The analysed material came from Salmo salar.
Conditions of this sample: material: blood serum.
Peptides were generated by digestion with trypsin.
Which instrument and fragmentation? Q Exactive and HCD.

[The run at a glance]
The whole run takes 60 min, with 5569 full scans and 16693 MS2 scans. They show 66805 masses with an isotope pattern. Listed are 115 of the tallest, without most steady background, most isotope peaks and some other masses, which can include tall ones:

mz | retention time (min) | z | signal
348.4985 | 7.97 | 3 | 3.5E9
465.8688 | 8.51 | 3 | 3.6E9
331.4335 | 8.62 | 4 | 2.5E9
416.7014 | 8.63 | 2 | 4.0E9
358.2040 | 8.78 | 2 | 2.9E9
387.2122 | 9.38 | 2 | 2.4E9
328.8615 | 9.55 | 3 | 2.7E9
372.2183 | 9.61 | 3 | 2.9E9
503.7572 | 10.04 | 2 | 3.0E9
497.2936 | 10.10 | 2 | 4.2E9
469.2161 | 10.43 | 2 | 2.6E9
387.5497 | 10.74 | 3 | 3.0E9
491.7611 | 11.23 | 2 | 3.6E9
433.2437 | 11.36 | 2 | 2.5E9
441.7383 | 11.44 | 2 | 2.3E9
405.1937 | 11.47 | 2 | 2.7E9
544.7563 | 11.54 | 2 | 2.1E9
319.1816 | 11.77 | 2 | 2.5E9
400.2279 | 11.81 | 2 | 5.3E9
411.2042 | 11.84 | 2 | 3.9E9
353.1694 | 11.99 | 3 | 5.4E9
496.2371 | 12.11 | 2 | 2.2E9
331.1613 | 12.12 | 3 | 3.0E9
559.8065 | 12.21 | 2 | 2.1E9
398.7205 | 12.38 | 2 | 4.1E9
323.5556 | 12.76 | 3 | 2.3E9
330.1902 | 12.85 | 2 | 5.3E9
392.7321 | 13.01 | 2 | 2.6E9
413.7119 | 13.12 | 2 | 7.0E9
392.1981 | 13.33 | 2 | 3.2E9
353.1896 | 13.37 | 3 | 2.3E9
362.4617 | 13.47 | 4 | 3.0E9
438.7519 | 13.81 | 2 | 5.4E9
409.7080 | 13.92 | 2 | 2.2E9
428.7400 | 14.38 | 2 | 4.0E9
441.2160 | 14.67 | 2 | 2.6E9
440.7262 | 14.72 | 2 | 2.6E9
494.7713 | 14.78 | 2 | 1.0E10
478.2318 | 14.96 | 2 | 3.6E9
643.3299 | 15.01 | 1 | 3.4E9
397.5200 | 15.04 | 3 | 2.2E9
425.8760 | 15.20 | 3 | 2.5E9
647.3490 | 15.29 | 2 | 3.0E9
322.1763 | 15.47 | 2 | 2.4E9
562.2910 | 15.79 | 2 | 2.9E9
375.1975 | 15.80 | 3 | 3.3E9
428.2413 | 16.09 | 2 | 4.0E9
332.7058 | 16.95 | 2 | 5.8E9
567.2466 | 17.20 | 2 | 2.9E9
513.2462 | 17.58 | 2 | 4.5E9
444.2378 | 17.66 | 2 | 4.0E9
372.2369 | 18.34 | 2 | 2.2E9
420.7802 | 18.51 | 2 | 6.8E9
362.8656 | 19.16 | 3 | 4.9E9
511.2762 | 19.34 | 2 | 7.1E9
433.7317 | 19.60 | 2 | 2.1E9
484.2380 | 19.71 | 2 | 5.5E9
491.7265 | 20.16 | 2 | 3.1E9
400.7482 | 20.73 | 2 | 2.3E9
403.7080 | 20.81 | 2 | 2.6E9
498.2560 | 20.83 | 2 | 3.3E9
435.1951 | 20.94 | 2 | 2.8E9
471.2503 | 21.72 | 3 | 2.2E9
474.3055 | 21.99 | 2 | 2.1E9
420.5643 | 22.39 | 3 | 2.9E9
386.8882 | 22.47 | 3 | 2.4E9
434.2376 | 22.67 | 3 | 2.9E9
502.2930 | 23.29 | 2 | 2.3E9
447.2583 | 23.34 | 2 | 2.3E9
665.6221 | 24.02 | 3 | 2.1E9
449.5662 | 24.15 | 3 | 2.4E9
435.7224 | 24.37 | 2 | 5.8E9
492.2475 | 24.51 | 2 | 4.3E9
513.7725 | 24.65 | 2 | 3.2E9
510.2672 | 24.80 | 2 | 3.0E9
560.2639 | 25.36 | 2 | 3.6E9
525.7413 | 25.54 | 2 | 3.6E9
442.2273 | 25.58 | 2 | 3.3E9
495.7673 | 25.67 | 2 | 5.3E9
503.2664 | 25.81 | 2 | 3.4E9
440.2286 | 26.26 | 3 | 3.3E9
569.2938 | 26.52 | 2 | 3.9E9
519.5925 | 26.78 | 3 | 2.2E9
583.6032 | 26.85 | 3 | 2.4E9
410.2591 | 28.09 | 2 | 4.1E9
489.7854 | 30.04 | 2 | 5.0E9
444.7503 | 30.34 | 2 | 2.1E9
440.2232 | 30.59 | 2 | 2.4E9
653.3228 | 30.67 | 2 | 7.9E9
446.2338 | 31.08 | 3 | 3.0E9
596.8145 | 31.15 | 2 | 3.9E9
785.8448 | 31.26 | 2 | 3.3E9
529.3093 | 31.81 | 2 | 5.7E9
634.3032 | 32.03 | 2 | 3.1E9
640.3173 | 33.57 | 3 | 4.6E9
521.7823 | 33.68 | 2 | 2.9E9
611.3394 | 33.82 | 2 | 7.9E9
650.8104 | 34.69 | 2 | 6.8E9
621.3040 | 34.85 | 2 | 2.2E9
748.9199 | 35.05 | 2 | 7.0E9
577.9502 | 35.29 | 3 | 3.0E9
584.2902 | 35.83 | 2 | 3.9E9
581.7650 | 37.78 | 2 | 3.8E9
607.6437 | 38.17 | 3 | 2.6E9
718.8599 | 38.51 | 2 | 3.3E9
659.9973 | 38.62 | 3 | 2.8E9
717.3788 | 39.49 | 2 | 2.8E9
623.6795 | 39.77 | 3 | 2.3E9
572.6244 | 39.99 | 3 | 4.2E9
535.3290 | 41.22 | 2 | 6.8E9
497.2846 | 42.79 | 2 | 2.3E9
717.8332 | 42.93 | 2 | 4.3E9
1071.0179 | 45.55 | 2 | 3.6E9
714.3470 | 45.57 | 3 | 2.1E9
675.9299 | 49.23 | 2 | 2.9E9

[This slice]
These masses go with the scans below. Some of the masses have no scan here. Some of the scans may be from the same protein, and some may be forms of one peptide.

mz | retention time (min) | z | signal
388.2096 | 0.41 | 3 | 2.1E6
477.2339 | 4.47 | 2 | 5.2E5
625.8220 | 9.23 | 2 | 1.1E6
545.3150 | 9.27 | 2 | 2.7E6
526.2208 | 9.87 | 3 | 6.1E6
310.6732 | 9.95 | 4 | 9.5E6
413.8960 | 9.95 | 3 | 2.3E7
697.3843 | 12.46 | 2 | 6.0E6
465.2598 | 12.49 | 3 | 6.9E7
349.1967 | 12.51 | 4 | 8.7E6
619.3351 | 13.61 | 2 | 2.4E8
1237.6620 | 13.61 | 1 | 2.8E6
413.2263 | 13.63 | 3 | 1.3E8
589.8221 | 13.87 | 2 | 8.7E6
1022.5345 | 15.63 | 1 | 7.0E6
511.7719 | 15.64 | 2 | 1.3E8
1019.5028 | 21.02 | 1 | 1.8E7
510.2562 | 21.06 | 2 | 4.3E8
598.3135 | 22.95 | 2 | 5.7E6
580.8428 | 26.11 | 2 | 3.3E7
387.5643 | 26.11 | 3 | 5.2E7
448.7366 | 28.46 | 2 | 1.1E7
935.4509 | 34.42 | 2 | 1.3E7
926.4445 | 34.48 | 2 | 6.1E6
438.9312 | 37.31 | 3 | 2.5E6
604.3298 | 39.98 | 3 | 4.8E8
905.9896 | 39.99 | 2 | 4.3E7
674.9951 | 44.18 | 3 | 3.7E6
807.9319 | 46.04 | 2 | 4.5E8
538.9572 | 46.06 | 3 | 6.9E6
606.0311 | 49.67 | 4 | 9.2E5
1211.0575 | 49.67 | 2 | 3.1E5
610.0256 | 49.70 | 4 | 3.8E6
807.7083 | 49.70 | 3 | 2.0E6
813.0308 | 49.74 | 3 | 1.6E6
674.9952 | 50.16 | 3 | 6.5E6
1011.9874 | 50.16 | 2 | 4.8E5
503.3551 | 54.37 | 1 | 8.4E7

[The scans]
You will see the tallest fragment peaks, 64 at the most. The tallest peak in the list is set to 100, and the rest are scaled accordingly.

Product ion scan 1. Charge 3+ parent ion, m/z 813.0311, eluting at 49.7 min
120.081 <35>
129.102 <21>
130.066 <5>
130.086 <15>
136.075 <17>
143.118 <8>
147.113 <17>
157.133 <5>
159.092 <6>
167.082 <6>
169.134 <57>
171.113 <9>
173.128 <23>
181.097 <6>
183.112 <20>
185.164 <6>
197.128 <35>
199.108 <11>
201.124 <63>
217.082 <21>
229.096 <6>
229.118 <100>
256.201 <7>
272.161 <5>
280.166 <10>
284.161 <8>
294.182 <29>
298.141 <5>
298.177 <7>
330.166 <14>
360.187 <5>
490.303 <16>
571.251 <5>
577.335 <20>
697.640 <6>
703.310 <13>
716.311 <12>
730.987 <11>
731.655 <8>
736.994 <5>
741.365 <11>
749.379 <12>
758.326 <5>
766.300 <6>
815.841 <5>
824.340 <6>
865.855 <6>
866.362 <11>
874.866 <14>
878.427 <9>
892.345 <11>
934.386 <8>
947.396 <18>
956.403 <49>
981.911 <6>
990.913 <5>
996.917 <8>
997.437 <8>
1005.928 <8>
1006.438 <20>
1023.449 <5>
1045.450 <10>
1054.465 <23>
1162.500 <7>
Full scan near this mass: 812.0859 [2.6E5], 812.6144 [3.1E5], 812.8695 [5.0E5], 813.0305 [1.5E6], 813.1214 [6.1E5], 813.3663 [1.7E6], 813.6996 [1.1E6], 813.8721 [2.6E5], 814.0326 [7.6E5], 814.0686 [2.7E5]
First choice: IDTPVYTTDMAAELEGDSPVFK, carrying a calcium ion in place of two protons (+37.947 Da) at an undetermined site 90%
Fragment matches: y1 = 147.113 | y2 = 294.182 | y3++ = 197.128 | y4 = 490.303 | y5 = 577.335 | y7 = 749.379 | y8 = 878.427 | y13++ = 716.311 | y15++ = 824.340 | y16++ = 874.866 | y17++ = 956.403 | y18++ = 1005.928 | y19++ = 1054.465 | y19+++ = 703.310 | y20+++ = 736.994 | y21++ = 1162.500 | b2 = 229.118 | b3 = 330.166 | y1-H2O = 129.102 | y1-NH3 = 130.086 | y5-H2O++ = 280.166 | y15-NH3++ = 815.841 | y16-NH3++ = 866.362 | y17-H2O++ = 947.396 | y19-H2O++ = 1045.450 | a2 = 201.124 | TP-CO internal = 171.113 | TP-H2O internal = 181.097 | TP internal = 199.108 | DT internal = 217.082 | SPV internal = 284.161 | TPV internal = 298.177 | imm(F) = 120.081 | imm(Y) = 136.075

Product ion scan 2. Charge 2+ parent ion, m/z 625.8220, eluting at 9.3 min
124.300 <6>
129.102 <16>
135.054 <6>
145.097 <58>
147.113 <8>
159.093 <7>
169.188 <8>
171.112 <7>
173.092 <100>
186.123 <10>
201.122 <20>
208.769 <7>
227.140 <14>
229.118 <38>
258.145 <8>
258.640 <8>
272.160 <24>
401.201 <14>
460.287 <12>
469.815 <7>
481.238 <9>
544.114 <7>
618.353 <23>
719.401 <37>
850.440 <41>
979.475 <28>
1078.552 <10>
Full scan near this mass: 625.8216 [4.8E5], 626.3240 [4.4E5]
First choice: TAVEMTGTK[Carbamidomethyl]QK 75%
Fragment matches: y1 = 147.113 | y3 = 460.287 | y5 = 618.353 | y6 = 719.401 | y7 = 850.440 | y8 = 979.475 | y9 = 1078.552 | b2 = 173.092 | b3 = 272.160 | b4 = 401.201 | y1-H2O = 129.102 | y2-NH3 = 258.145 | y8-H2O++ = 481.238 | a2 = 145.097 | AV internal = 171.112 | VE-CO internal = 201.122 | VE internal = 229.118

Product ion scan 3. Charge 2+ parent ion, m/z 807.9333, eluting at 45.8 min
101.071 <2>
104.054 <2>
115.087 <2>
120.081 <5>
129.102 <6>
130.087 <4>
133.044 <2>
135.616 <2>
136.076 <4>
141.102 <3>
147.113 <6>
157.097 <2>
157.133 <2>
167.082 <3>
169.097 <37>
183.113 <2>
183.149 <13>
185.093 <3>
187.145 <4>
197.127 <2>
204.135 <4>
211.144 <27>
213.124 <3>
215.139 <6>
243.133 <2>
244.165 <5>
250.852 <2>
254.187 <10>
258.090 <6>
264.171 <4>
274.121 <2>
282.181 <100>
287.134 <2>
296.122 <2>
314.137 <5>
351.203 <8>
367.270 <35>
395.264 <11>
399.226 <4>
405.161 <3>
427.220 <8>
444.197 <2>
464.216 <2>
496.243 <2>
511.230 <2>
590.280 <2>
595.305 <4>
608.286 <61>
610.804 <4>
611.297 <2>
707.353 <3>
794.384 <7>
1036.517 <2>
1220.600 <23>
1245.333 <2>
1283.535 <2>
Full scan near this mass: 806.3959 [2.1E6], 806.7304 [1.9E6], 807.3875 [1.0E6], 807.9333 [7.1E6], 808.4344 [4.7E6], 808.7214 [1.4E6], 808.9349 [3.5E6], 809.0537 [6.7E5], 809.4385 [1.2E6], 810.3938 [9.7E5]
First choice: LPAIPSEISVPC[Carbamidomethyl]FGK 99%
Fragment matches: y1 = 147.113 | y2 = 204.135 | y3 = 351.203 | y4 = 511.230 | y5 = 608.286 | y6 = 707.353 | y7 = 794.384 | y9 = 1036.517 | y11 = 1220.600 | y11++ = 610.804 | b2 = 211.144 | b3 = 282.181 | b4 = 395.264 | y1-H2O = 129.102 | y1-NH3 = 130.087 | b3-H2O = 264.171 | a2 = 183.149 | a3 = 254.187 | a4 = 367.270 | PA-CO internal = 141.102 | PS-CO internal = 157.097 | PS-H2O internal = 167.082 | PA internal = 169.097 | PS internal = 185.093 | VP internal = 197.127 | EI-CO internal = 215.139 | EI internal = 243.133 | PC[Carbamidomethyl] internal = 258.090 | PSE-H2O internal = 296.122 | PSE internal = 314.137 | PC[Carbamidomethyl]F internal = 405.161 | IPSE internal = 427.220 | PAIPSE internal = 595.305 | imm(F) = 120.081 | imm(C(cam)) = 133.044

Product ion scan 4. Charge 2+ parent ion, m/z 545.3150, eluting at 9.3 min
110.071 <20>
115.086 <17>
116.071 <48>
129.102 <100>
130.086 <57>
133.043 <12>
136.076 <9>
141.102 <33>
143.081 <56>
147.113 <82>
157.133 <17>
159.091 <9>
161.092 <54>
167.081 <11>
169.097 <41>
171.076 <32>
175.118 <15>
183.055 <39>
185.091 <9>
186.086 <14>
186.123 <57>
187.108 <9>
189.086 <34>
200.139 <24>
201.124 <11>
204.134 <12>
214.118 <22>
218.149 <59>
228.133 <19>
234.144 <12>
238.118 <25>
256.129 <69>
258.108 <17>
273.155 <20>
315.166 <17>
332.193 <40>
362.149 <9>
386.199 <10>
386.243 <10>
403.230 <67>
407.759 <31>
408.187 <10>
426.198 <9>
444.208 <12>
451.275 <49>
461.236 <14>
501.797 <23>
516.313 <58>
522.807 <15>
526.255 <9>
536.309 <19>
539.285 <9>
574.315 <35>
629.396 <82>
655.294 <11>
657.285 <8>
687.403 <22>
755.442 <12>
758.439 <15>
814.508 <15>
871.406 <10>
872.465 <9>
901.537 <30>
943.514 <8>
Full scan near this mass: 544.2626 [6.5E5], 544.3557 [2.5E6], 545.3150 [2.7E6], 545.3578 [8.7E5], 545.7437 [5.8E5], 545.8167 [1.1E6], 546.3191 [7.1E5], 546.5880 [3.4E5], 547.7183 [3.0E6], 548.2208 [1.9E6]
First choice: STSK[Carbamidomethyl]IIANAK 90%
Fragment matches: y1 = 147.113 | y2 = 218.149 | y3 = 332.193 | y4 = 403.230 | y5 = 516.313 | y6 = 629.396 | y7 = 814.508 | y7++ = 407.759 | y8 = 901.537 | y8++ = 451.275 | y9++ = 501.797 | b2 = 189.086 | b4 = 461.236 | b5 = 574.315 | b6 = 687.403 | b7 = 758.439 | b9 = 943.514 | y1-H2O = 129.102 | y1-NH3 = 130.086 | y2-H2O = 200.139 | y2-NH3 = 201.124 | y3-NH3 = 315.166 | y4-NH3 = 386.199 | b2-H2O = 171.076 | b3-H2O = 258.108 | b4-NH3 = 444.208 | a2 = 161.092 | prec-H2O++ = 536.309 | AN internal = 186.086 | SK[Carbamidomethyl] internal = 273.155

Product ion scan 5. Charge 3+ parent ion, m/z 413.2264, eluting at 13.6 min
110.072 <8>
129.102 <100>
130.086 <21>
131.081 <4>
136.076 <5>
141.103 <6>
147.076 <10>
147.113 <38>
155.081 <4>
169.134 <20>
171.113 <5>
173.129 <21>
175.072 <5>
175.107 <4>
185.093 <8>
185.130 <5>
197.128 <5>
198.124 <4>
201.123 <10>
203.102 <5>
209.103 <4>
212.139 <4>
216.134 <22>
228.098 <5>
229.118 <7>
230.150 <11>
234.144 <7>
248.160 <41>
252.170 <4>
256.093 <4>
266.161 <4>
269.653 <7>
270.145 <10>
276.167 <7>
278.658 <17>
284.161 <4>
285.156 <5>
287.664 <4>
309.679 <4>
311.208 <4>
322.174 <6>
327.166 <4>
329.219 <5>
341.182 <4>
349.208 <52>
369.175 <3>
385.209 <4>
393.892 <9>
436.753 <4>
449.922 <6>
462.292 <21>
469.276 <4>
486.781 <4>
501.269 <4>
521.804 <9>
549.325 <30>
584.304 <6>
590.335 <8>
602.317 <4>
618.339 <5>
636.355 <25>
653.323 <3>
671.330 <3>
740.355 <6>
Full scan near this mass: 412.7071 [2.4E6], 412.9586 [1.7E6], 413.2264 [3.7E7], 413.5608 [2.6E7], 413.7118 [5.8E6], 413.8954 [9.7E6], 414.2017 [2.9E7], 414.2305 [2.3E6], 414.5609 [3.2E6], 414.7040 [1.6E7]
First choice: SKLDGTSSLTTK 99%
Fragment matches: y1 = 147.113 | y2 = 248.160 | y3 = 349.208 | y3++ = 175.107 | y4 = 462.292 | y5 = 549.325 | y6 = 636.355 | b2 = 216.134 | b3 = 329.219 | b5 = 501.269 | b6 = 602.317 | y1-H2O = 129.102 | y1-NH3 = 130.086 | y2-H2O = 230.150 | y5-H2O++ = 266.161 | y6-H2O++ = 309.679 | b2-H2O = 198.124 | b3-H2O = 311.208 | b6-H2O = 584.304 | b7-H2O = 671.330 | SS-CO internal = 147.076 | SL-CO internal = 173.129 | SS internal = 175.072 | TT-H2O internal = 185.093 | SL internal = 201.123 | TT internal = 203.102 | LD internal = 229.118

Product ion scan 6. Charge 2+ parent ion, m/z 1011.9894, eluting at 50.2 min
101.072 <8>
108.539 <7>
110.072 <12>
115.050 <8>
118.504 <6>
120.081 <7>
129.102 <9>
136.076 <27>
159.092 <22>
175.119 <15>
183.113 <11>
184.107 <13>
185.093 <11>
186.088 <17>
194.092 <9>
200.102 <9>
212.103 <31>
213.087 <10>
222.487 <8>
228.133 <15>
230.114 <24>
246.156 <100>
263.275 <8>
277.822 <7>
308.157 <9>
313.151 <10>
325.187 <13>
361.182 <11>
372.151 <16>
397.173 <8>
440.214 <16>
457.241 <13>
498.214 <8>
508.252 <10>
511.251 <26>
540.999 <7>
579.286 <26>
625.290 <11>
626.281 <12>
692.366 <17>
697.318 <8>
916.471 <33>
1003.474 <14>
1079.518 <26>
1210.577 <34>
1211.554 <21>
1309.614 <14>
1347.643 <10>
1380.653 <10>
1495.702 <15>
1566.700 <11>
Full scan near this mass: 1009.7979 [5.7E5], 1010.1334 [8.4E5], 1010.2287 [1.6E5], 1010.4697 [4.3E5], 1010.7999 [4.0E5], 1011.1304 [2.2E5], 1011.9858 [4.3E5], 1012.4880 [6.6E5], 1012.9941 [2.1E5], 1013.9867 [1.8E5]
First choice: QTINADAVMYSHIAFDAR 99%
Fragment matches: y1 = 175.119 | y2 = 246.156 | y3 = 361.182 | y4 = 508.252 | y5 = 579.286 | y6 = 692.366 | y8 = 916.471 | y9 = 1079.518 | y10 = 1210.577 | y11 = 1309.614 | y12 = 1380.653 | y13 = 1495.702 | b2 = 230.114 | b4 = 457.241 | b2-H2O = 212.103 | b2-NH3 = 213.087 | b3-H2O = 325.187 | b4-NH3 = 440.214 | b5-NH3 = 511.251 | b6-H2O = 625.290 | b6-NH3 = 626.281 | b7-NH3 = 697.318 | a1 = 101.072 | prec-NH3++ = 1003.474 | NA internal = 186.088 | IN internal = 228.133 | NADA internal = 372.151 | imm(H) = 110.072 | imm(F) = 120.081 | imm(Y) = 136.076

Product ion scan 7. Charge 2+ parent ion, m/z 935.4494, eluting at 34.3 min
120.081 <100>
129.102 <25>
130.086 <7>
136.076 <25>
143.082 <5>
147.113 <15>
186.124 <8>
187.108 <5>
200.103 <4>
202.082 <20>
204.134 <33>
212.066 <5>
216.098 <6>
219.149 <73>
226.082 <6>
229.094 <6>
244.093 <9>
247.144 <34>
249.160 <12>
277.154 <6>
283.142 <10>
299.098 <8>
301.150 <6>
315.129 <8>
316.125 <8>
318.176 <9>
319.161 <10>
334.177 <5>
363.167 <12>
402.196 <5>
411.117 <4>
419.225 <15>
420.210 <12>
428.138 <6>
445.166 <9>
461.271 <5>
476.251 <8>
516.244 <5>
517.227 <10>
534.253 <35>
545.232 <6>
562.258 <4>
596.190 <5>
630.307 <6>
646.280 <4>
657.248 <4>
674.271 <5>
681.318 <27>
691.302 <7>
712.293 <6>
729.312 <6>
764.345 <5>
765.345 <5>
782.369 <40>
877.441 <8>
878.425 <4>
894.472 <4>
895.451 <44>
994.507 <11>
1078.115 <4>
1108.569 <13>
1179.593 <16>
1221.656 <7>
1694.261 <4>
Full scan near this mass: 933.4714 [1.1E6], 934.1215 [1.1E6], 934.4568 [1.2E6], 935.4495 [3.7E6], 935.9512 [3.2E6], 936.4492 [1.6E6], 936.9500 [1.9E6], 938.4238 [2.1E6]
First choice: FVSNNEANVLTFNTN[Deamidated]GK 80%; else FVSNNEANVLTFN[Deamidated]TNGK 15%
Too few site-determining ions to place the modification firmly.
Fragment matches, assuming the first: y1 = 147.113 | y2 = 204.134 | y3 = 319.161 | y4 = 420.210 | y5 = 534.253 | y6 = 681.318 | y7 = 782.369 | y8 = 895.451 | y9 = 994.507 | y10 = 1108.569 | y11 = 1179.593 | b2 = 247.144 | b3 = 334.177 | b5 = 562.258 | b6 = 691.302 | y1-H2O = 129.102 | y1-NH3 = 130.086 | y2-H2O = 186.124 | y2-NH3 = 187.108 | y3-H2O = 301.150 | y4-H2O = 402.196 | y5-H2O = 516.244 | y5-NH3 = 517.227 | y7-NH3 = 765.345 | y8-H2O = 877.441 | y8-NH3 = 878.425 | b5-NH3 = 545.232 | b6-NH3 = 674.271 | a2 = 219.149 | SN internal = 202.082 | NT internal = 216.098 | NE-H2O internal = 226.082 | NN internal = 229.094 | NE internal = 244.093 | NEA internal = 315.129 | SNN internal = 316.125 | TFN internal = 363.167 | SNNE internal = 445.166 | LTFN internal = 476.251 | imm(F) = 120.081

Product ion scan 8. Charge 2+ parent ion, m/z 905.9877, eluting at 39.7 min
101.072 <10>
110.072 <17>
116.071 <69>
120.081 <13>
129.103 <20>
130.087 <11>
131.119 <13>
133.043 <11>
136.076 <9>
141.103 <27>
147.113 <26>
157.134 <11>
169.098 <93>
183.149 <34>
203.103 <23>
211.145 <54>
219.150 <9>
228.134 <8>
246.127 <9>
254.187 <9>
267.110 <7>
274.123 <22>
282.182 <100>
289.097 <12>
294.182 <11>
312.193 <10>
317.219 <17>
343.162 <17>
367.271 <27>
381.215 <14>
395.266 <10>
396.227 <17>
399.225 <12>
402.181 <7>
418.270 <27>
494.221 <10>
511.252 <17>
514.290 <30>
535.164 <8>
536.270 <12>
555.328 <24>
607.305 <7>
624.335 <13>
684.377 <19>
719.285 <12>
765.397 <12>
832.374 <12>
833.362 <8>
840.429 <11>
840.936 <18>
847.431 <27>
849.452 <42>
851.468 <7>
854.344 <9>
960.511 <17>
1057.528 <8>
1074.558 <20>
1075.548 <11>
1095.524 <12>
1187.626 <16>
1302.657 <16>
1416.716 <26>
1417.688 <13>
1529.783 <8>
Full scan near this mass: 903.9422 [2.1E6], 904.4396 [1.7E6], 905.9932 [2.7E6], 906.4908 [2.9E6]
First choice: IPAINDLNLYEHTGLK 99%
Fragment matches: y1 = 147.113 | y3 = 317.219 | y4 = 418.270 | y5 = 555.328 | y6 = 684.377 | y7 = 847.431 | y8 = 960.511 | y9 = 1074.558 | y10 = 1187.626 | y11 = 1302.657 | y12 = 1416.716 | y13 = 1529.783 | y13++ = 765.397 | y15++ = 849.452 | b2 = 211.145 | b3 = 282.182 | b4 = 395.266 | b6 = 624.335 | b8 = 851.468 | y1-H2O = 129.103 | y1-NH3 = 130.087 | y9-NH3 = 1057.528 | y15-H2O++ = 840.429 | y15-NH3++ = 840.936 | b6-NH3 = 607.305 | a2 = 183.149 | a3 = 254.187 | a4 = 367.271 | PA-CO internal = 141.103 | PA internal = 169.098 | IN internal = 228.134 | EH internal = 267.110 | IND internal = 343.162 | PAIN internal = 396.227 | PAIND internal = 511.252 | imm(H) = 110.072 | imm(Y) = 136.076

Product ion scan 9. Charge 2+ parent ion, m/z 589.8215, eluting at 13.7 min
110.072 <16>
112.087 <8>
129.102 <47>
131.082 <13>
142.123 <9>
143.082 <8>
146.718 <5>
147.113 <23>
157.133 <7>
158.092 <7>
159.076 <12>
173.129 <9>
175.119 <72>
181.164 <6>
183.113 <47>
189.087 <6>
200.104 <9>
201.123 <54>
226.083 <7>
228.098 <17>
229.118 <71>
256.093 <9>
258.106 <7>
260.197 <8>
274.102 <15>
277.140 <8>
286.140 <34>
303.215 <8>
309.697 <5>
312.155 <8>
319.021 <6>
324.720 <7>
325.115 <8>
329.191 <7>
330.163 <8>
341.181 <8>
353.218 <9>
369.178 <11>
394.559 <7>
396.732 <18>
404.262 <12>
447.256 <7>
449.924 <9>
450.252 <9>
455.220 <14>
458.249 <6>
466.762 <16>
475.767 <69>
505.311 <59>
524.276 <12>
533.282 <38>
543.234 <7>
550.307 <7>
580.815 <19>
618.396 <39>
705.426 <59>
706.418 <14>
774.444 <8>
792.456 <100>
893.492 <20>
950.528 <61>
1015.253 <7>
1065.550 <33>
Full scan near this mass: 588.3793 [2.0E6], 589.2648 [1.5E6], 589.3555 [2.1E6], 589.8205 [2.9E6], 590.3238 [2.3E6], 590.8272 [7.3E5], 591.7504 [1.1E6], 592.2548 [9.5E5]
First choice: LDGTSSLTTKR 99%
Fragment matches: y1 = 175.119 | y2 = 303.215 | y3 = 404.262 | y4 = 505.311 | y5 = 618.396 | y5++ = 309.697 | y6 = 705.426 | y6++ = 353.218 | y7 = 792.456 | y7++ = 396.732 | y8 = 893.492 | y8++ = 447.256 | y9 = 950.528 | y9++ = 475.767 | y10 = 1065.550 | y10++ = 533.282 | b2 = 229.118 | b3 = 286.140 | y1-NH3 = 158.092 | y7-H2O = 774.444 | y9-H2O++ = 466.762 | y10-H2O++ = 524.276 | b4-H2O = 369.178 | b6-H2O = 543.234 | a2 = 201.123 | prec-H2O++ = 580.815 | GT-CO internal = 131.082 | GT internal = 159.076 | TS internal = 189.087 | DGT-H2O internal = 256.093 | DGT internal = 274.102 | imm(R-NH3) = 112.087

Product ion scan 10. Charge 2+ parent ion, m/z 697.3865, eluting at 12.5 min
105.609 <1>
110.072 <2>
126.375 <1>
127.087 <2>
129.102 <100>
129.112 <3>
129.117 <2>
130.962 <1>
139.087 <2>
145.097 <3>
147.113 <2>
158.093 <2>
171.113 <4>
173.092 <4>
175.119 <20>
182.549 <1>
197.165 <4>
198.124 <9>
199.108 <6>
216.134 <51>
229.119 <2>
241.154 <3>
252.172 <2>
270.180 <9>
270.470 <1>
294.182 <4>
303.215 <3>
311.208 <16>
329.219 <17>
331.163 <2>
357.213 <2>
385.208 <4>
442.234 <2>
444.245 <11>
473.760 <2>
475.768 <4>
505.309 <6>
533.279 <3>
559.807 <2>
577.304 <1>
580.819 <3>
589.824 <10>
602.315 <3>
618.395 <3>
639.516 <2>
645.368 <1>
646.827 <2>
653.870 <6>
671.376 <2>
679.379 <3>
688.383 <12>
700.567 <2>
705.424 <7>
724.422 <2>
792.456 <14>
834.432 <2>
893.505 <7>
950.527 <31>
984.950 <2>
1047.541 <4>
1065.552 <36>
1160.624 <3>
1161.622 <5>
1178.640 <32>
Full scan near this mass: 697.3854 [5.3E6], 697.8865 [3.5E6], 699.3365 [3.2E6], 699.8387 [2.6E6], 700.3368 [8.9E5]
Against scan 5, this peptide measures about 156.10 Da heavier. Recurring here: that scan's b2, b3 and b6. Shifted by that mass: scan 5's y1 to 303.215 (y2 here), y3 to 505.309 (y4 here), y4 to 618.395 (y5 here), y5 to 705.424 (y6 here), y6 to 792.456 (y7 here).
First choice: SKLDGTSSLTTKR 99%
Fragment matches: y1 = 175.119 | y2 = 303.215 | y4 = 505.309 | y5 = 618.395 | y6 = 705.424 | y7 = 792.456 | y8 = 893.505 | y9 = 950.527 | y9++ = 475.768 | y10 = 1065.552 | y10++ = 533.279 | y11 = 1178.640 | y11++ = 589.824 | y12++ = 653.870 | b2 = 216.134 | b3 = 329.219 | b4 = 444.245 | b6 = 602.315 | y1-NH3 = 158.093 | y10-H2O = 1047.541 | y11-H2O = 1160.624 | y11-NH3 = 1161.622 | y11-H2O++ = 580.819 | b2-H2O = 198.124 | b2-NH3 = 199.108 | b3-H2O = 311.208 | prec-H2O++ = 688.383 | LD internal = 229.119 | KLD internal = 357.213 | imm(R) = 129.112

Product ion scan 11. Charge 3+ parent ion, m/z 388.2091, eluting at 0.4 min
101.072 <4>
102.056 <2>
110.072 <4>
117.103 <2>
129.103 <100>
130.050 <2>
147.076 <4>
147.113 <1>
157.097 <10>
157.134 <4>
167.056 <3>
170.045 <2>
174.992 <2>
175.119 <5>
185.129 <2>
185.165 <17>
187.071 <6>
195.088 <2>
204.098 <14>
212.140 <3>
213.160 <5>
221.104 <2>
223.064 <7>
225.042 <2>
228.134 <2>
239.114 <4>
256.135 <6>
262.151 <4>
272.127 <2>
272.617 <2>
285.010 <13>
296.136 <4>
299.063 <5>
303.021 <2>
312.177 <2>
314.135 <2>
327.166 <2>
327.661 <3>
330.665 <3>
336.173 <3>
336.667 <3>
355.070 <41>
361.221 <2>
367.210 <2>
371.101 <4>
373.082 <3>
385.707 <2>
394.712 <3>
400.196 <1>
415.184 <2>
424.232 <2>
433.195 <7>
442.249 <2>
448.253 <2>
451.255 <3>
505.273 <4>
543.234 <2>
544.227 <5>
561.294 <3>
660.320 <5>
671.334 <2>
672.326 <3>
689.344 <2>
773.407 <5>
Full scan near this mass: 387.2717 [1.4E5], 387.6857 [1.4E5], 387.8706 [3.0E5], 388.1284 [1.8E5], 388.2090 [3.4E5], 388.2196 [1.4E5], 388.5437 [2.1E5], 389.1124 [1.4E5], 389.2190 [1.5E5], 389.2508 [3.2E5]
First choice: KRQDEGSVSR selected as M+1 65%
Fragment matches: y1 = 175.119 | y2 = 262.151 | y3 = 361.221 | y4 = 448.253 | y5 = 505.273 | b4-NH3++ = 256.135 | imm(Q) = 101.072 | imm(E) = 102.056

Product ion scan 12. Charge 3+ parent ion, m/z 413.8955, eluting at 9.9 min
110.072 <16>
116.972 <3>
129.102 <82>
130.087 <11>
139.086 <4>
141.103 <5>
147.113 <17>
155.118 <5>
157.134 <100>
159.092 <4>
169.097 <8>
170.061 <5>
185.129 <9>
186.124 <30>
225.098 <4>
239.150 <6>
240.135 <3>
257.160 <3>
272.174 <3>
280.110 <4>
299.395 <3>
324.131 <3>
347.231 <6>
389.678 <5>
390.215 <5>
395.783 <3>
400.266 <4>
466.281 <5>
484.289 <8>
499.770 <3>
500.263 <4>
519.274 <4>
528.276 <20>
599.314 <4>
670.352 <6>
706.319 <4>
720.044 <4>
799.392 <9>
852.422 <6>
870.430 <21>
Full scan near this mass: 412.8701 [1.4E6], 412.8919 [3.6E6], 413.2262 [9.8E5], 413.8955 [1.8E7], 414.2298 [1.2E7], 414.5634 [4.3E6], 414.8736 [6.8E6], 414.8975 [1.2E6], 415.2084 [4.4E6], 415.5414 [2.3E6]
First choice: AIGKAEADHSLK 99%
Fragment matches: y1 = 147.113 | y3 = 347.231 | y4 = 484.289 | y5 = 599.314 | y6 = 670.352 | y7 = 799.392 | y8 = 870.430 | y9++ = 499.770 | y10++ = 528.276 | y11+++ = 390.215 | b2 = 185.129 | y1-H2O = 129.102 | y1-NH3 = 130.087 | y4-H2O = 466.281 | y8-H2O = 852.422 | y10-H2O++ = 519.274 | a2 = 157.134 | GK internal = 186.124 | HS internal = 225.098 | GKA internal = 257.160 | ADH internal = 324.131 | imm(H) = 110.072

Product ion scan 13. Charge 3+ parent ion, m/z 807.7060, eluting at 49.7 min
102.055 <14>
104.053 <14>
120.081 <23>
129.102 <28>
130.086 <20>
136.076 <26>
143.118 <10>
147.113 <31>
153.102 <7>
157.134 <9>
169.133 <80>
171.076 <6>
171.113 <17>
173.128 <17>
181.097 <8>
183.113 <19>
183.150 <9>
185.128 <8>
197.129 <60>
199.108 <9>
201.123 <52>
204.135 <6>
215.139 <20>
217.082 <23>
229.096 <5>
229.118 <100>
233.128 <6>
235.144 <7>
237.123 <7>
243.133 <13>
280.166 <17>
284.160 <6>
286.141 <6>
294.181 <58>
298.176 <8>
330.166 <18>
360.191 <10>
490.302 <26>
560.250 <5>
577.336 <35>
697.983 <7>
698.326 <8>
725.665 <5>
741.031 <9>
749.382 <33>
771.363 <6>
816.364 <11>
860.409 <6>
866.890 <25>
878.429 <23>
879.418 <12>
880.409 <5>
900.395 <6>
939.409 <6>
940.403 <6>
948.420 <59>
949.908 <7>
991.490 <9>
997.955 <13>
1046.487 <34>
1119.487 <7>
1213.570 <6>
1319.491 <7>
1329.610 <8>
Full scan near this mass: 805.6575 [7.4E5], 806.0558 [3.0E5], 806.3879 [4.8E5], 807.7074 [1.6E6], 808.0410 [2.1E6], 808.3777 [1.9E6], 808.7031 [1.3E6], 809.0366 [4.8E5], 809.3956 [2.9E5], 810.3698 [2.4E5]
Against scan 1, this peptide measures about 15.98 Da lighter. Shared peaks include scan 1's b3, y1, y2, y3++, y4, y5, y7 and y8. Shifted by that mass, divided by the ion's charge: scan 1's y15++ to 816.364, y16++ to 866.890, y17++ to 948.420, y18++ to 997.955, y19++ to 1046.487.
First choice: IDTPVYTTDMAAELEGDSPVFK and a sodium ion in place of a proton (+21.982 Da), position not fixed by the fragments 90%
Fragment matches: y1 = 147.113 | y2 = 294.181 | y3++ = 197.129 | y4 = 490.302 | y5 = 577.336 | y7 = 749.382 | y8 = 878.429 | y11 = 1213.570 | y15++ = 816.364 | y16++ = 866.890 | y17++ = 948.420 | y18++ = 997.955 | y19++ = 1046.487 | b2 = 229.118 | b3 = 330.166 | y1-H2O = 129.102 | y1-NH3 = 130.086 | y5-H2O++ = 280.166 | y8-H2O = 860.409 | y17-H2O++ = 939.409 | a2 = 201.123 | TP-CO internal = 171.113 | TP-H2O internal = 181.097 | TP internal = 199.108 | LE-CO internal = 215.139 | DT internal = 217.082 | LE internal = 243.133 | SPV internal = 284.160 | TPV internal = 298.176 | PVY internal = 360.191 | imm(E) = 102.055 | imm(M) = 104.053 | imm(F) = 120.081 | imm(Y) = 136.076

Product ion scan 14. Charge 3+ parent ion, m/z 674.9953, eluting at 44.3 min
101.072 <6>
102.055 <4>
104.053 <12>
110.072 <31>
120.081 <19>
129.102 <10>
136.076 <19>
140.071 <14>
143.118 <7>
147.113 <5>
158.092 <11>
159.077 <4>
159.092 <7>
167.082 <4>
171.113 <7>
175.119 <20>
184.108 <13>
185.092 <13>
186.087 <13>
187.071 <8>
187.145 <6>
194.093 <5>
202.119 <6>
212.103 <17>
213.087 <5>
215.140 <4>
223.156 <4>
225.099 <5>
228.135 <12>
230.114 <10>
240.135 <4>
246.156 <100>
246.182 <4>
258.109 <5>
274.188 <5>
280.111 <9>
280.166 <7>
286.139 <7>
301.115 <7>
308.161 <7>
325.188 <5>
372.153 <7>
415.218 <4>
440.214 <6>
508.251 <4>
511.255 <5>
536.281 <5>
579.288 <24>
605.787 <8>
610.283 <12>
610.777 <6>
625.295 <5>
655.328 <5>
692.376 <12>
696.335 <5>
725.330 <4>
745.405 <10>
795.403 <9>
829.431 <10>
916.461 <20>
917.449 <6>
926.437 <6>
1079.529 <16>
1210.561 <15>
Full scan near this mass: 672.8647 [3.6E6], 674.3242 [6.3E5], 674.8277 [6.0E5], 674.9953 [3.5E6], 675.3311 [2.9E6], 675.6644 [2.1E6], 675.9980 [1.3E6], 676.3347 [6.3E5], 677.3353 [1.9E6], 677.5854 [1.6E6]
The same neutral mass as scan 6, at another charge, but 6 min earlier. Shared peaks include that scan's y1, y2, y4, y5, y6, y8, y9 and y10.
First choice: QTINADAVMYSHIAFDAR 99%
Fragment matches: y1 = 175.119 | y2 = 246.156 | y4 = 508.251 | y5 = 579.288 | y6 = 692.376 | y7 = 829.431 | y7++ = 415.218 | y8 = 916.461 | y9 = 1079.529 | y10 = 1210.561 | y10++ = 605.787 | y11++ = 655.328 | b2 = 230.114 | y1-NH3 = 158.092 | b2-H2O = 212.103 | b2-NH3 = 213.087 | b3-H2O = 325.188 | b4-NH3 = 440.214 | b5-NH3 = 511.255 | b6-H2O = 625.295 | b7-H2O = 696.335 | b8-H2O = 795.403 | b9-H2O = 926.437 | a1 = 101.072 | a2 = 202.119 | AV-CO internal = 143.118 | AD-CO internal = 159.077 | AV internal = 171.113 | NA internal = 186.087 | AD internal = 187.071 | TI-CO internal = 187.145 | TI internal = 215.140 | SH internal = 225.099 | IN internal = 228.135 | ADA internal = 258.109 | DAV internal = 286.139 | NAD internal = 301.115 | NADA internal = 372.153 | imm(M) = 104.053 | imm(H) = 110.072 | imm(F) = 120.081 | imm(Y) = 136.076

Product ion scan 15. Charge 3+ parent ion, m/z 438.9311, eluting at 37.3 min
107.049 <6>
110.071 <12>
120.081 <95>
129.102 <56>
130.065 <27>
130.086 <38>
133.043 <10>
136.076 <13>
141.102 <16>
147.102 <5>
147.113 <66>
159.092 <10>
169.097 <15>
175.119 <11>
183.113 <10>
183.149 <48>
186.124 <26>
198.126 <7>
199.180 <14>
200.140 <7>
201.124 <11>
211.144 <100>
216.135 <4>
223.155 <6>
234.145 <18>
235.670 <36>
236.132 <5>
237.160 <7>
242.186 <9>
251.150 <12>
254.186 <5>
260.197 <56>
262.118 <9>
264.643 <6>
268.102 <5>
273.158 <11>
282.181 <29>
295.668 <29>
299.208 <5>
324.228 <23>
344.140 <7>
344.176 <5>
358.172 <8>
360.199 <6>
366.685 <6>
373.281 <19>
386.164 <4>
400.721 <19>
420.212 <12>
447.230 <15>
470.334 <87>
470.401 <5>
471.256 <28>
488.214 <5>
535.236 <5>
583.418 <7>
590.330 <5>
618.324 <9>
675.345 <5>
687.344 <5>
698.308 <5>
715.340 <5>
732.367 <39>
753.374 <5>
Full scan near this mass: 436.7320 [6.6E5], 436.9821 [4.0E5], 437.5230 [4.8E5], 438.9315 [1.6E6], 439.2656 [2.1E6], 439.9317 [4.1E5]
First choice: LK[Carbamidomethyl]GDFNLPLIK 70%; else [Carbamidomethyl]-LKGDFNLPLIK 5%
Too few site-determining ions to place the modification firmly.
Fragment matches, assuming the first: y1 = 147.113 | y2 = 260.197 | y3 = 373.281 | y4 = 470.334 | y4++ = 235.670 | y5 = 583.418 | b2 = 299.208 | b4 = 471.256 | b4++ = 236.132 | b5 = 618.324 | b6 = 732.367 | b6++ = 366.685 | y1-H2O = 129.102 | y1-NH3 = 130.086 | y2-H2O = 242.186 | b2-NH3 = 282.181 | b2-H2O++ = 141.102 | b6-NH3 = 715.340 | b6-NH3++ = 358.172 | a5 = 590.330 | LP-CO internal = 183.149 | LP internal = 211.144 | FN internal = 262.118 | LPL internal = 324.228 | imm(F) = 120.081

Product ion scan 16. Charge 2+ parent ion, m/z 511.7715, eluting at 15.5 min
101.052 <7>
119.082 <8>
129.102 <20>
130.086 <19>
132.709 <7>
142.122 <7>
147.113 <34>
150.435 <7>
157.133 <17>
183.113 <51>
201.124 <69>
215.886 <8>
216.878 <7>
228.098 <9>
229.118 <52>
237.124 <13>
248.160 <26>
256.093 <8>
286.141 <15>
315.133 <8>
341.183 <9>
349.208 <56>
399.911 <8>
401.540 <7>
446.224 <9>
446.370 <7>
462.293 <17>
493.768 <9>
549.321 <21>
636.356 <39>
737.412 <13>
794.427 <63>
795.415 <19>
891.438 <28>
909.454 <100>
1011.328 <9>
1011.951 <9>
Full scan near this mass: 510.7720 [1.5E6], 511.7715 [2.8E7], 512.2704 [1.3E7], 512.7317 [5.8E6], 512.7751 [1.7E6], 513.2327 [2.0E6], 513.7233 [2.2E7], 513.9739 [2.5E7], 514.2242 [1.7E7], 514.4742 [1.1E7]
Compared with scan 9, this peptide measures about 156.10 Da lighter. Shared peaks include that scan's b2 and b3. Shifted by that mass: scan 9's y2 to 147.113 (y1 here), y3 to 248.160 (y2 here), y4 to 349.208 (y3 here), y5 to 462.293 (y4 here), y6 to 549.321 (y5 here).
First choice: LDGTSSLTTK 99%
Fragment matches: y1 = 147.113 | y2 = 248.160 | y3 = 349.208 | y4 = 462.293 | y5 = 549.321 | y6 = 636.356 | y8 = 794.427 | y9 = 909.454 | b2 = 229.118 | b3 = 286.141 | y1-H2O = 129.102 | y1-NH3 = 130.086 | y9-H2O = 891.438 | y9-H2O++ = 446.224 | a2 = 201.124

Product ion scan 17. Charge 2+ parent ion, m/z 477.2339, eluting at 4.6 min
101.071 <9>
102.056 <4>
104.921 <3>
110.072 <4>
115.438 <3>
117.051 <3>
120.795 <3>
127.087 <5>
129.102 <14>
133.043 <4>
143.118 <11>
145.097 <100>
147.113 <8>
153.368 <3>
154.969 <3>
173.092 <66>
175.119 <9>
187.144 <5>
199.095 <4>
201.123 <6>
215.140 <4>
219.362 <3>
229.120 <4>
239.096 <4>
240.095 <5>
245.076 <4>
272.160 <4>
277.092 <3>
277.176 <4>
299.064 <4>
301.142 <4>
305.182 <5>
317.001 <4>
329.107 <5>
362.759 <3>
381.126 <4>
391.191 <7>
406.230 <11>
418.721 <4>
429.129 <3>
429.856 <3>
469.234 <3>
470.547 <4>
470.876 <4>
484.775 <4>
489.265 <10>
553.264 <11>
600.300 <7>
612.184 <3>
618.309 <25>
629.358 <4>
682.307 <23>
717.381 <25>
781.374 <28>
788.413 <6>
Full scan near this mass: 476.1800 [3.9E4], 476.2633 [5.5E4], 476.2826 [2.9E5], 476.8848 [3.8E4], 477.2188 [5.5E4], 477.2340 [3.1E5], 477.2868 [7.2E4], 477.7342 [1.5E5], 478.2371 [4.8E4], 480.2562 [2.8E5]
First choice: TAVEM[Oxidation]TGTK 99%
Fragment matches: y1 = 147.113 | y3 = 305.182 | y4 = 406.230 | y5 = 553.264 | y6 = 682.307 | y7 = 781.374 | y7++ = 391.191 | b2 = 173.092 | b3 = 272.160 | y1-H2O = 129.102 | y5-CH4SO = 489.265 | y6-CH4SO = 618.309 | y7-CH4SO = 717.381 | y8-CH4SO = 788.413 | a2 = 145.097 | VE-CO internal = 201.123 | VE internal = 229.120 | imm(E) = 102.056

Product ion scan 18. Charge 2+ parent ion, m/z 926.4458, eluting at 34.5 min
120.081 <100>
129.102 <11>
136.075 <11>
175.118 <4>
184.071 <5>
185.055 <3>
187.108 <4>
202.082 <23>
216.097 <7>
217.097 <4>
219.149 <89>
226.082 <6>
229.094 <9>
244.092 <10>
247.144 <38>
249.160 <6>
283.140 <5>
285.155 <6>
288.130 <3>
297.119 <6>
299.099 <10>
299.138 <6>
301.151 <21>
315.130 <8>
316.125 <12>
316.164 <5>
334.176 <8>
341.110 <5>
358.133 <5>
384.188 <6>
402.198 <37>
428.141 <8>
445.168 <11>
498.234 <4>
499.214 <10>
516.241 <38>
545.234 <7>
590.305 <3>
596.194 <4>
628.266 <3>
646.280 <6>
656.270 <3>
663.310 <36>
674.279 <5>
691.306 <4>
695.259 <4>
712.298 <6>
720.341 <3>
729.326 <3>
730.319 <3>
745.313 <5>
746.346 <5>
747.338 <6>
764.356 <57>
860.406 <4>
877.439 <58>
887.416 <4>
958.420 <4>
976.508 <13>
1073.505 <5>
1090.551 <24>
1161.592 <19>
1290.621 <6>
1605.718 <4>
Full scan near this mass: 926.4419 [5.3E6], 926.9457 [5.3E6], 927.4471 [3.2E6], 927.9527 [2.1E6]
First choice: FVSNNEANVLTFNTN[Ammonia-loss]GK 65%
Fragment matches: y3 = 301.151 | y4 = 402.198 | y5 = 516.241 | y6 = 663.310 | y7 = 764.356 | y8 = 877.439 | y9 = 976.508 | y10 = 1090.551 | y11 = 1161.592 | y12 = 1290.621 | b2 = 247.144 | b3 = 334.176 | b6 = 691.306 | y1-H2O = 129.102 | y2-NH3 = 187.108 | y3-H2O = 283.140 | y4-H2O = 384.188 | y5-H2O = 498.234 | y5-NH3 = 499.214 | y6-NH3 = 646.280 | y7-H2O = 746.346 | y8-NH3 = 860.406 | b3-H2O = 316.164 | b5-NH3 = 545.234 | b6-NH3 = 674.279 | b7-NH3 = 745.313 | b9-NH3 = 958.420 | a2 = 219.149 | SN-H2O internal = 184.071 | SN internal = 202.082 | NT internal = 216.097 | NE-H2O internal = 226.082 | NN internal = 229.094 | NE internal = 244.092 | ANV internal = 285.155 | NEA-H2O internal = 297.119 | NEA internal = 315.130 | SNN internal = 316.125 | NNE internal = 358.133 | SNNE internal = 445.168 | imm(F) = 120.081

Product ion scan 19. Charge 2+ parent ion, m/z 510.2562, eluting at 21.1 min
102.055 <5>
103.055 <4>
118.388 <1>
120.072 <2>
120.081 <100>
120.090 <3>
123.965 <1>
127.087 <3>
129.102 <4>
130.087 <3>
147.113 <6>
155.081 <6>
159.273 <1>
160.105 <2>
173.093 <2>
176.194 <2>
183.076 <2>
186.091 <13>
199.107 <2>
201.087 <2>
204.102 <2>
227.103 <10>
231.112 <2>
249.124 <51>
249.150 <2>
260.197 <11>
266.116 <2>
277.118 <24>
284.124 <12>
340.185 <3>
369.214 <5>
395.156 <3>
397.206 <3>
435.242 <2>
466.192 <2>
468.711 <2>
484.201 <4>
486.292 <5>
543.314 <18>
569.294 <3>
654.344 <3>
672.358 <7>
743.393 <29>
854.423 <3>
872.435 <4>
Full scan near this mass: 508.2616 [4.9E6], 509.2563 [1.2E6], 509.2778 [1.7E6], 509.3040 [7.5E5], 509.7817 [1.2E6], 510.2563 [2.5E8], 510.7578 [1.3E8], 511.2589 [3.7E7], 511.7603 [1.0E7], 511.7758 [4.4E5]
First choice: FEAEGPEIK 99%
Fragment matches: y1 = 147.113 | y2 = 260.197 | y4 = 486.292 | y5 = 543.314 | y6 = 672.358 | y7 = 743.393 | y8 = 872.435 | b2 = 277.118 | y1-H2O = 129.102 | y1-NH3 = 130.087 | y6-H2O = 654.344 | y8-H2O = 854.423 | a2 = 249.124 | GP-CO internal = 127.087 | GP internal = 155.081 | EA-CO internal = 173.093 | EA-H2O internal = 183.076 | PE-CO internal = 199.107 | EA internal = 201.087 | PE internal = 227.103 | EGP-H2O internal = 266.116 | EGP internal = 284.124 | PEI internal = 340.185 | GPEI internal = 397.206 | imm(E) = 102.055 | imm(F) = 120.081

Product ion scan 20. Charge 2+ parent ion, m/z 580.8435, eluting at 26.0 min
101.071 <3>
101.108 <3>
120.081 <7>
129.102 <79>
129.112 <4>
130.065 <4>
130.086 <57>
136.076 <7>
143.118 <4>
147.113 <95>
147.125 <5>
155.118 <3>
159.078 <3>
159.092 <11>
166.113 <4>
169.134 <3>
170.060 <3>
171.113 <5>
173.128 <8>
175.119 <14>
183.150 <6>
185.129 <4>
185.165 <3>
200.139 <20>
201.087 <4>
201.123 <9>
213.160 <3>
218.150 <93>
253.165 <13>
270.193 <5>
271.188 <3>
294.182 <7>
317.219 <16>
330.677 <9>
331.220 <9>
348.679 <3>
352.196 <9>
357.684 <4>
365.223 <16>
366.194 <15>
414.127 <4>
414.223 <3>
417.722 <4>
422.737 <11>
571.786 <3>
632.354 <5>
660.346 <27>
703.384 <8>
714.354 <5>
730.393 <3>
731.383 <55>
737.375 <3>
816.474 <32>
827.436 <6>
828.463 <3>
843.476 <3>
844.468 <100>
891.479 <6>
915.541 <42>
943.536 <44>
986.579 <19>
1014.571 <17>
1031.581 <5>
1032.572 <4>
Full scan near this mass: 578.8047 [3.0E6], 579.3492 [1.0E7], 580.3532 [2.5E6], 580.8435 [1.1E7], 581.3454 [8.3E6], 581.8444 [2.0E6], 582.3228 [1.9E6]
First choice: LRFNEALVAK 99%
Fragment matches: y1 = 147.113 | y2 = 218.150 | y3 = 317.219 | b2 = 270.193 | b5 = 660.346 | b5++ = 330.677 | b6 = 731.383 | b6++ = 366.194 | b7 = 844.468 | b7++ = 422.737 | b8 = 943.536 | b9 = 1014.571 | y1-H2O = 129.102 | y1-NH3 = 130.086 | y2-H2O = 200.139 | y2-NH3 = 201.123 | b2-NH3 = 253.165 | b6-NH3 = 714.354 | b6-NH3++ = 357.684 | b7-NH3 = 827.436 | b7-NH3++ = 414.223 | a5 = 632.354 | a6 = 703.384 | a7 = 816.474 | a8 = 915.541 | a9 = 986.579 | VA-CO internal = 143.118 | VA internal = 171.113 | AL internal = 185.129 | LV-CO internal = 185.165 | EA internal = 201.087 | LV internal = 213.160 | imm(K) = 101.108 | imm(F) = 120.081 | imm(R) = 129.112

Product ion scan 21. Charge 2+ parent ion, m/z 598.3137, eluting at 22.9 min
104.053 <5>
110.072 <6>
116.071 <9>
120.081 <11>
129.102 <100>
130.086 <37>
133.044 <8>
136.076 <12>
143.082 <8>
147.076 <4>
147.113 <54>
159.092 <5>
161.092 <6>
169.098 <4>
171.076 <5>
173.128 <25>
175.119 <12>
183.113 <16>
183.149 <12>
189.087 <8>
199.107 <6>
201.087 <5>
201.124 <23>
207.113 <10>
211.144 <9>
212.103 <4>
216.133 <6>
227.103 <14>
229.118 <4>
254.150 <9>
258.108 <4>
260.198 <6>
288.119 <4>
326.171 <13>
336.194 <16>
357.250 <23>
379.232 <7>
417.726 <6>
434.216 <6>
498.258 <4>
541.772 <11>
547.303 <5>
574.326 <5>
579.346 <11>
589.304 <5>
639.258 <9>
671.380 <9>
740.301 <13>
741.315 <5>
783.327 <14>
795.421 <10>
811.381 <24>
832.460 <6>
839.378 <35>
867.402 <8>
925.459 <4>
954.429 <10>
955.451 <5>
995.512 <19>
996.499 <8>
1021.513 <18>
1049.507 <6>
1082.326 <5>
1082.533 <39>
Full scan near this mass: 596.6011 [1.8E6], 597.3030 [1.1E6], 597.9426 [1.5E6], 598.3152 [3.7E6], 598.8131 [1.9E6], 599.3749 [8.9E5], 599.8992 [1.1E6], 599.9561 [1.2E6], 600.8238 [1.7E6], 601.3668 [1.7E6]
First choice: ISAETDTVPLK with a sodium ion in place of a proton (+21.982 Da); the site is not settled 90%
Fragment matches: y1 = 147.113 | y2 = 260.198 | y3 = 357.250 | y7 = 795.421 | y9 = 995.512 | y9++ = 498.258 | y10 = 1082.533 | y10++ = 541.772 | b2 = 201.124 | b6 = 639.258 | b7 = 740.301 | b8 = 839.378 | b10 = 1049.507 | y1-H2O = 129.102 | y1-NH3 = 130.086 | b2-H2O = 183.113 | b3-H2O = 254.150 | a2 = 173.128 | a8 = 811.381 | a10 = 1021.513 | prec-H2O++ = 589.304 | PL-CO internal = 183.149 | AE internal = 201.087 | PL internal = 211.144 | SAE internal = 288.119

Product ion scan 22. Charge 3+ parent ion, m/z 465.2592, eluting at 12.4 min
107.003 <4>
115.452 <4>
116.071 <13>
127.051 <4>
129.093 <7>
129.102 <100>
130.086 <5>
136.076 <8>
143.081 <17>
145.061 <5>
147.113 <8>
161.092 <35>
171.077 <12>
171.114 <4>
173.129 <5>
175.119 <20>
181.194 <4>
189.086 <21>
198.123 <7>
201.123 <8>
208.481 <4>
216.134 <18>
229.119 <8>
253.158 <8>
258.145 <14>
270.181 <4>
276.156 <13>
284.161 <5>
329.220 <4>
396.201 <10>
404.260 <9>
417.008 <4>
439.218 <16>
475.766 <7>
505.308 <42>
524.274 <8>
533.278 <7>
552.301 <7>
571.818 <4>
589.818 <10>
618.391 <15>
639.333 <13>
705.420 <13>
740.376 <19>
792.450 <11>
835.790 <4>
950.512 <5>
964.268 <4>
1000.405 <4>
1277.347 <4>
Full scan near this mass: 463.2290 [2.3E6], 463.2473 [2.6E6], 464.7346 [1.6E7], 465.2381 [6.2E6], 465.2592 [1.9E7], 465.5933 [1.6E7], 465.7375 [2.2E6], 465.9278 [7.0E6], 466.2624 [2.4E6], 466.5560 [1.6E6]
The same neutral mass as scan 10, in a different charge state and at about the same time. The peaks in common include that scan's y4, y5, y6, y7, y9, y9++, y10++ and y11++.
First choice: SKLDGTSSLTTKR 99%
Fragment matches: y1 = 175.119 | y3 = 404.260 | y4 = 505.308 | y4++ = 253.158 | y5 = 618.391 | y6 = 705.420 | y7 = 792.450 | y9 = 950.512 | y9++ = 475.766 | y10++ = 533.278 | y11++ = 589.818 | b2 = 216.134 | b3 = 329.220 | y10-H2O++ = 524.274 | b2-H2O = 198.123
Likely co-fragmented peptide: TSTSLYEK (2+), giving y1 = 147.113 | b2 = 189.086 | y2 = 276.156 | y3 = 439.218 | y4 = 552.301 | y5 = 639.333 | y6 = 740.376

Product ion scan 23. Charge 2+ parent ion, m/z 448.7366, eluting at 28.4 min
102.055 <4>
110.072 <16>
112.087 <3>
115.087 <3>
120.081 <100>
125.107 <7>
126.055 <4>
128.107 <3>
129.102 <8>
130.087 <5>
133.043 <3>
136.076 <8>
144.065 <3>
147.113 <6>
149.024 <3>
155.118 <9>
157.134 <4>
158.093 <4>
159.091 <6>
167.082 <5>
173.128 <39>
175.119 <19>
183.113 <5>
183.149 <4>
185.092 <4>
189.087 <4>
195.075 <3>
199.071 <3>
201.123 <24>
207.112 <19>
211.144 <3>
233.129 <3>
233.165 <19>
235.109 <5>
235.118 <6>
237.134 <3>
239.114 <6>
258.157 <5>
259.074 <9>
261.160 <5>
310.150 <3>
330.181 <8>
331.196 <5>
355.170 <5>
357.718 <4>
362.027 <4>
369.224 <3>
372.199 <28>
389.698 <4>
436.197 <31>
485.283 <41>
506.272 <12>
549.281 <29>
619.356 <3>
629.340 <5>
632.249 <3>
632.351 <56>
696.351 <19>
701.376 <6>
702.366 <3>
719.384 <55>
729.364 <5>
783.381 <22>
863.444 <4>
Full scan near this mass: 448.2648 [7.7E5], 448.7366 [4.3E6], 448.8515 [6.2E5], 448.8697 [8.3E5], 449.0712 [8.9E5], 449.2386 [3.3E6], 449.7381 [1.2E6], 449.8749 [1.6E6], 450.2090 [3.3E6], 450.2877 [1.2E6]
First choice: LSFLNM[Oxidation]R 99%
Fragment matches: y1 = 175.119 | y3 = 436.197 | y4 = 549.281 | y5 = 696.351 | y6 = 783.381 | b2 = 201.123 | y1-NH3 = 158.093 | y2-CH4SO = 258.157 | y3-CH4SO = 372.199 | y4-CH4SO = 485.283 | y5-CH4SO = 632.351 | y6-CH4SO = 719.384 | b2-H2O = 183.113 | b3-H2O = 330.181 | a2 = 173.128 | SF-CO internal = 207.112 | FL-CO internal = 233.165 | SF internal = 235.109 | FL internal = 261.160 | imm(R-NH3) = 112.087 | imm(F) = 120.081

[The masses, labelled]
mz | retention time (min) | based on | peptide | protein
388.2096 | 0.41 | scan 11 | KRQDEGSVSR selected as M+1 (uncertain) | apobb.1, if the peptide is right
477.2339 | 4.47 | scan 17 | TAVEM[Oxidation]TGTK | apobb.1
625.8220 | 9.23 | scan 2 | TAVEMTGTK[Carbamidomethyl]QK (uncertain) | apobb.1, if the peptide is right
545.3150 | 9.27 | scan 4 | STSK[Carbamidomethyl]IIANAK | apobb.1
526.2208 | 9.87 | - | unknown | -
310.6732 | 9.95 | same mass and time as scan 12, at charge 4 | AIGKAEADHSLK | apobb.1
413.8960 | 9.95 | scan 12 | AIGKAEADHSLK | apobb.1
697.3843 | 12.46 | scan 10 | SKLDGTSSLTTKR | apobb.1
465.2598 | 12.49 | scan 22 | SKLDGTSSLTTKR | apobb.1
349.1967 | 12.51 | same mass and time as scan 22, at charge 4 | SKLDGTSSLTTKR | apobb.1
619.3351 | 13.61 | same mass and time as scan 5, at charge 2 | SKLDGTSSLTTK | apobb.1
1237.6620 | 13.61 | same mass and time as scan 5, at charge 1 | SKLDGTSSLTTK | apobb.1
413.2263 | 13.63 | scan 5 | SKLDGTSSLTTK | apobb.1
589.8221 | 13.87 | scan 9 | LDGTSSLTTKR | apobb.1
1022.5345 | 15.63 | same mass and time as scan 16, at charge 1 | LDGTSSLTTK | apobb.1
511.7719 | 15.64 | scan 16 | LDGTSSLTTK | apobb.1
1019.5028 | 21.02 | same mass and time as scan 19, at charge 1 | FEAEGPEIK | apobb.1
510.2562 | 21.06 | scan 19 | FEAEGPEIK | apobb.1
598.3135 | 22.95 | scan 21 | ISAETDTVPLK and a sodium ion in place of a proton (+21.982 Da), position not fixed by the fragments | apobb.1
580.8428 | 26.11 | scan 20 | LRFNEALVAK | apobb.1
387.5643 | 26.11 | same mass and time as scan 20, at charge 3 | LRFNEALVAK | apobb.1
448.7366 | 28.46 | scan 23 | LSFLNM[Oxidation]R | apobb.1
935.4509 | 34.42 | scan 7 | FVSNNEANVLTFNTN[Deamidated]GK (site uncertain) | apobb.1
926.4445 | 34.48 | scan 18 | FVSNNEANVLTFNTN[Ammonia-loss]GK (uncertain) | apobb.1, if the peptide is right
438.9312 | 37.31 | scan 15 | LK[Carbamidomethyl]GDFNLPLIK (uncertain) | apobb.1, if the peptide is right
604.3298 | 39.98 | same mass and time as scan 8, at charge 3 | IPAINDLNLYEHTGLK | apobb.1
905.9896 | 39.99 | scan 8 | IPAINDLNLYEHTGLK | apobb.1
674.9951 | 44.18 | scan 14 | QTINADAVMYSHIAFDAR | apobb.1
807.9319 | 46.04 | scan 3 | LPAIPSEISVPC[Carbamidomethyl]FGK | apobb.1
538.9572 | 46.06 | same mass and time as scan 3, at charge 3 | LPAIPSEISVPC[Carbamidomethyl]FGK | apobb.1
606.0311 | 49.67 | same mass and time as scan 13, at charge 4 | IDTPVYTTDMAAELEGDSPVFK with a sodium ion in place of a proton (+21.982 Da) (unlocalised) | apobb.1
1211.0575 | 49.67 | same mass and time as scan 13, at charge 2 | IDTPVYTTDMAAELEGDSPVFK plus a sodium ion in place of a proton (+21.982 Da), site not determined | apobb.1
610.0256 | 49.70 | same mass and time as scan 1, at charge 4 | IDTPVYTTDMAAELEGDSPVFK with a calcium ion in place of two protons (+37.947 Da); the site is not settled | apobb.1
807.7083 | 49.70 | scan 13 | IDTPVYTTDMAAELEGDSPVFK, carrying a sodium ion in place of a proton (+21.982 Da) at an undetermined site | apobb.1
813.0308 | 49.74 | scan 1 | IDTPVYTTDMAAELEGDSPVFK with a calcium ion in place of two protons (+37.947 Da) (unlocalised) | apobb.1
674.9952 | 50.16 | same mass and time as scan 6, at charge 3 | QTINADAVMYSHIAFDAR | apobb.1
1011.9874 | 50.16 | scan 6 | QTINADAVMYSHIAFDAR | apobb.1
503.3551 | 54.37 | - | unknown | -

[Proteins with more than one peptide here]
- Scans 1, 3, 4, 5, 6, 7, 8, 9, 10, 12, 13, 14, 16, 17, 19, 20, 21, 22 and 23: 16 peptides of Apolipoprotein B-100 isoform X1 (apobb.1, A0A1S3M8X5). These scans cover residues 2584-2598, 2797-2807, 2810-2836, 2896-2905, 2975-2997, 3068-3080, 3162-3173, 3220-3229, 3261-3277, 3315-3323 and 3332-3353 of its 3630 residues. Scans 2, 11, 15 and 18 may belong here too.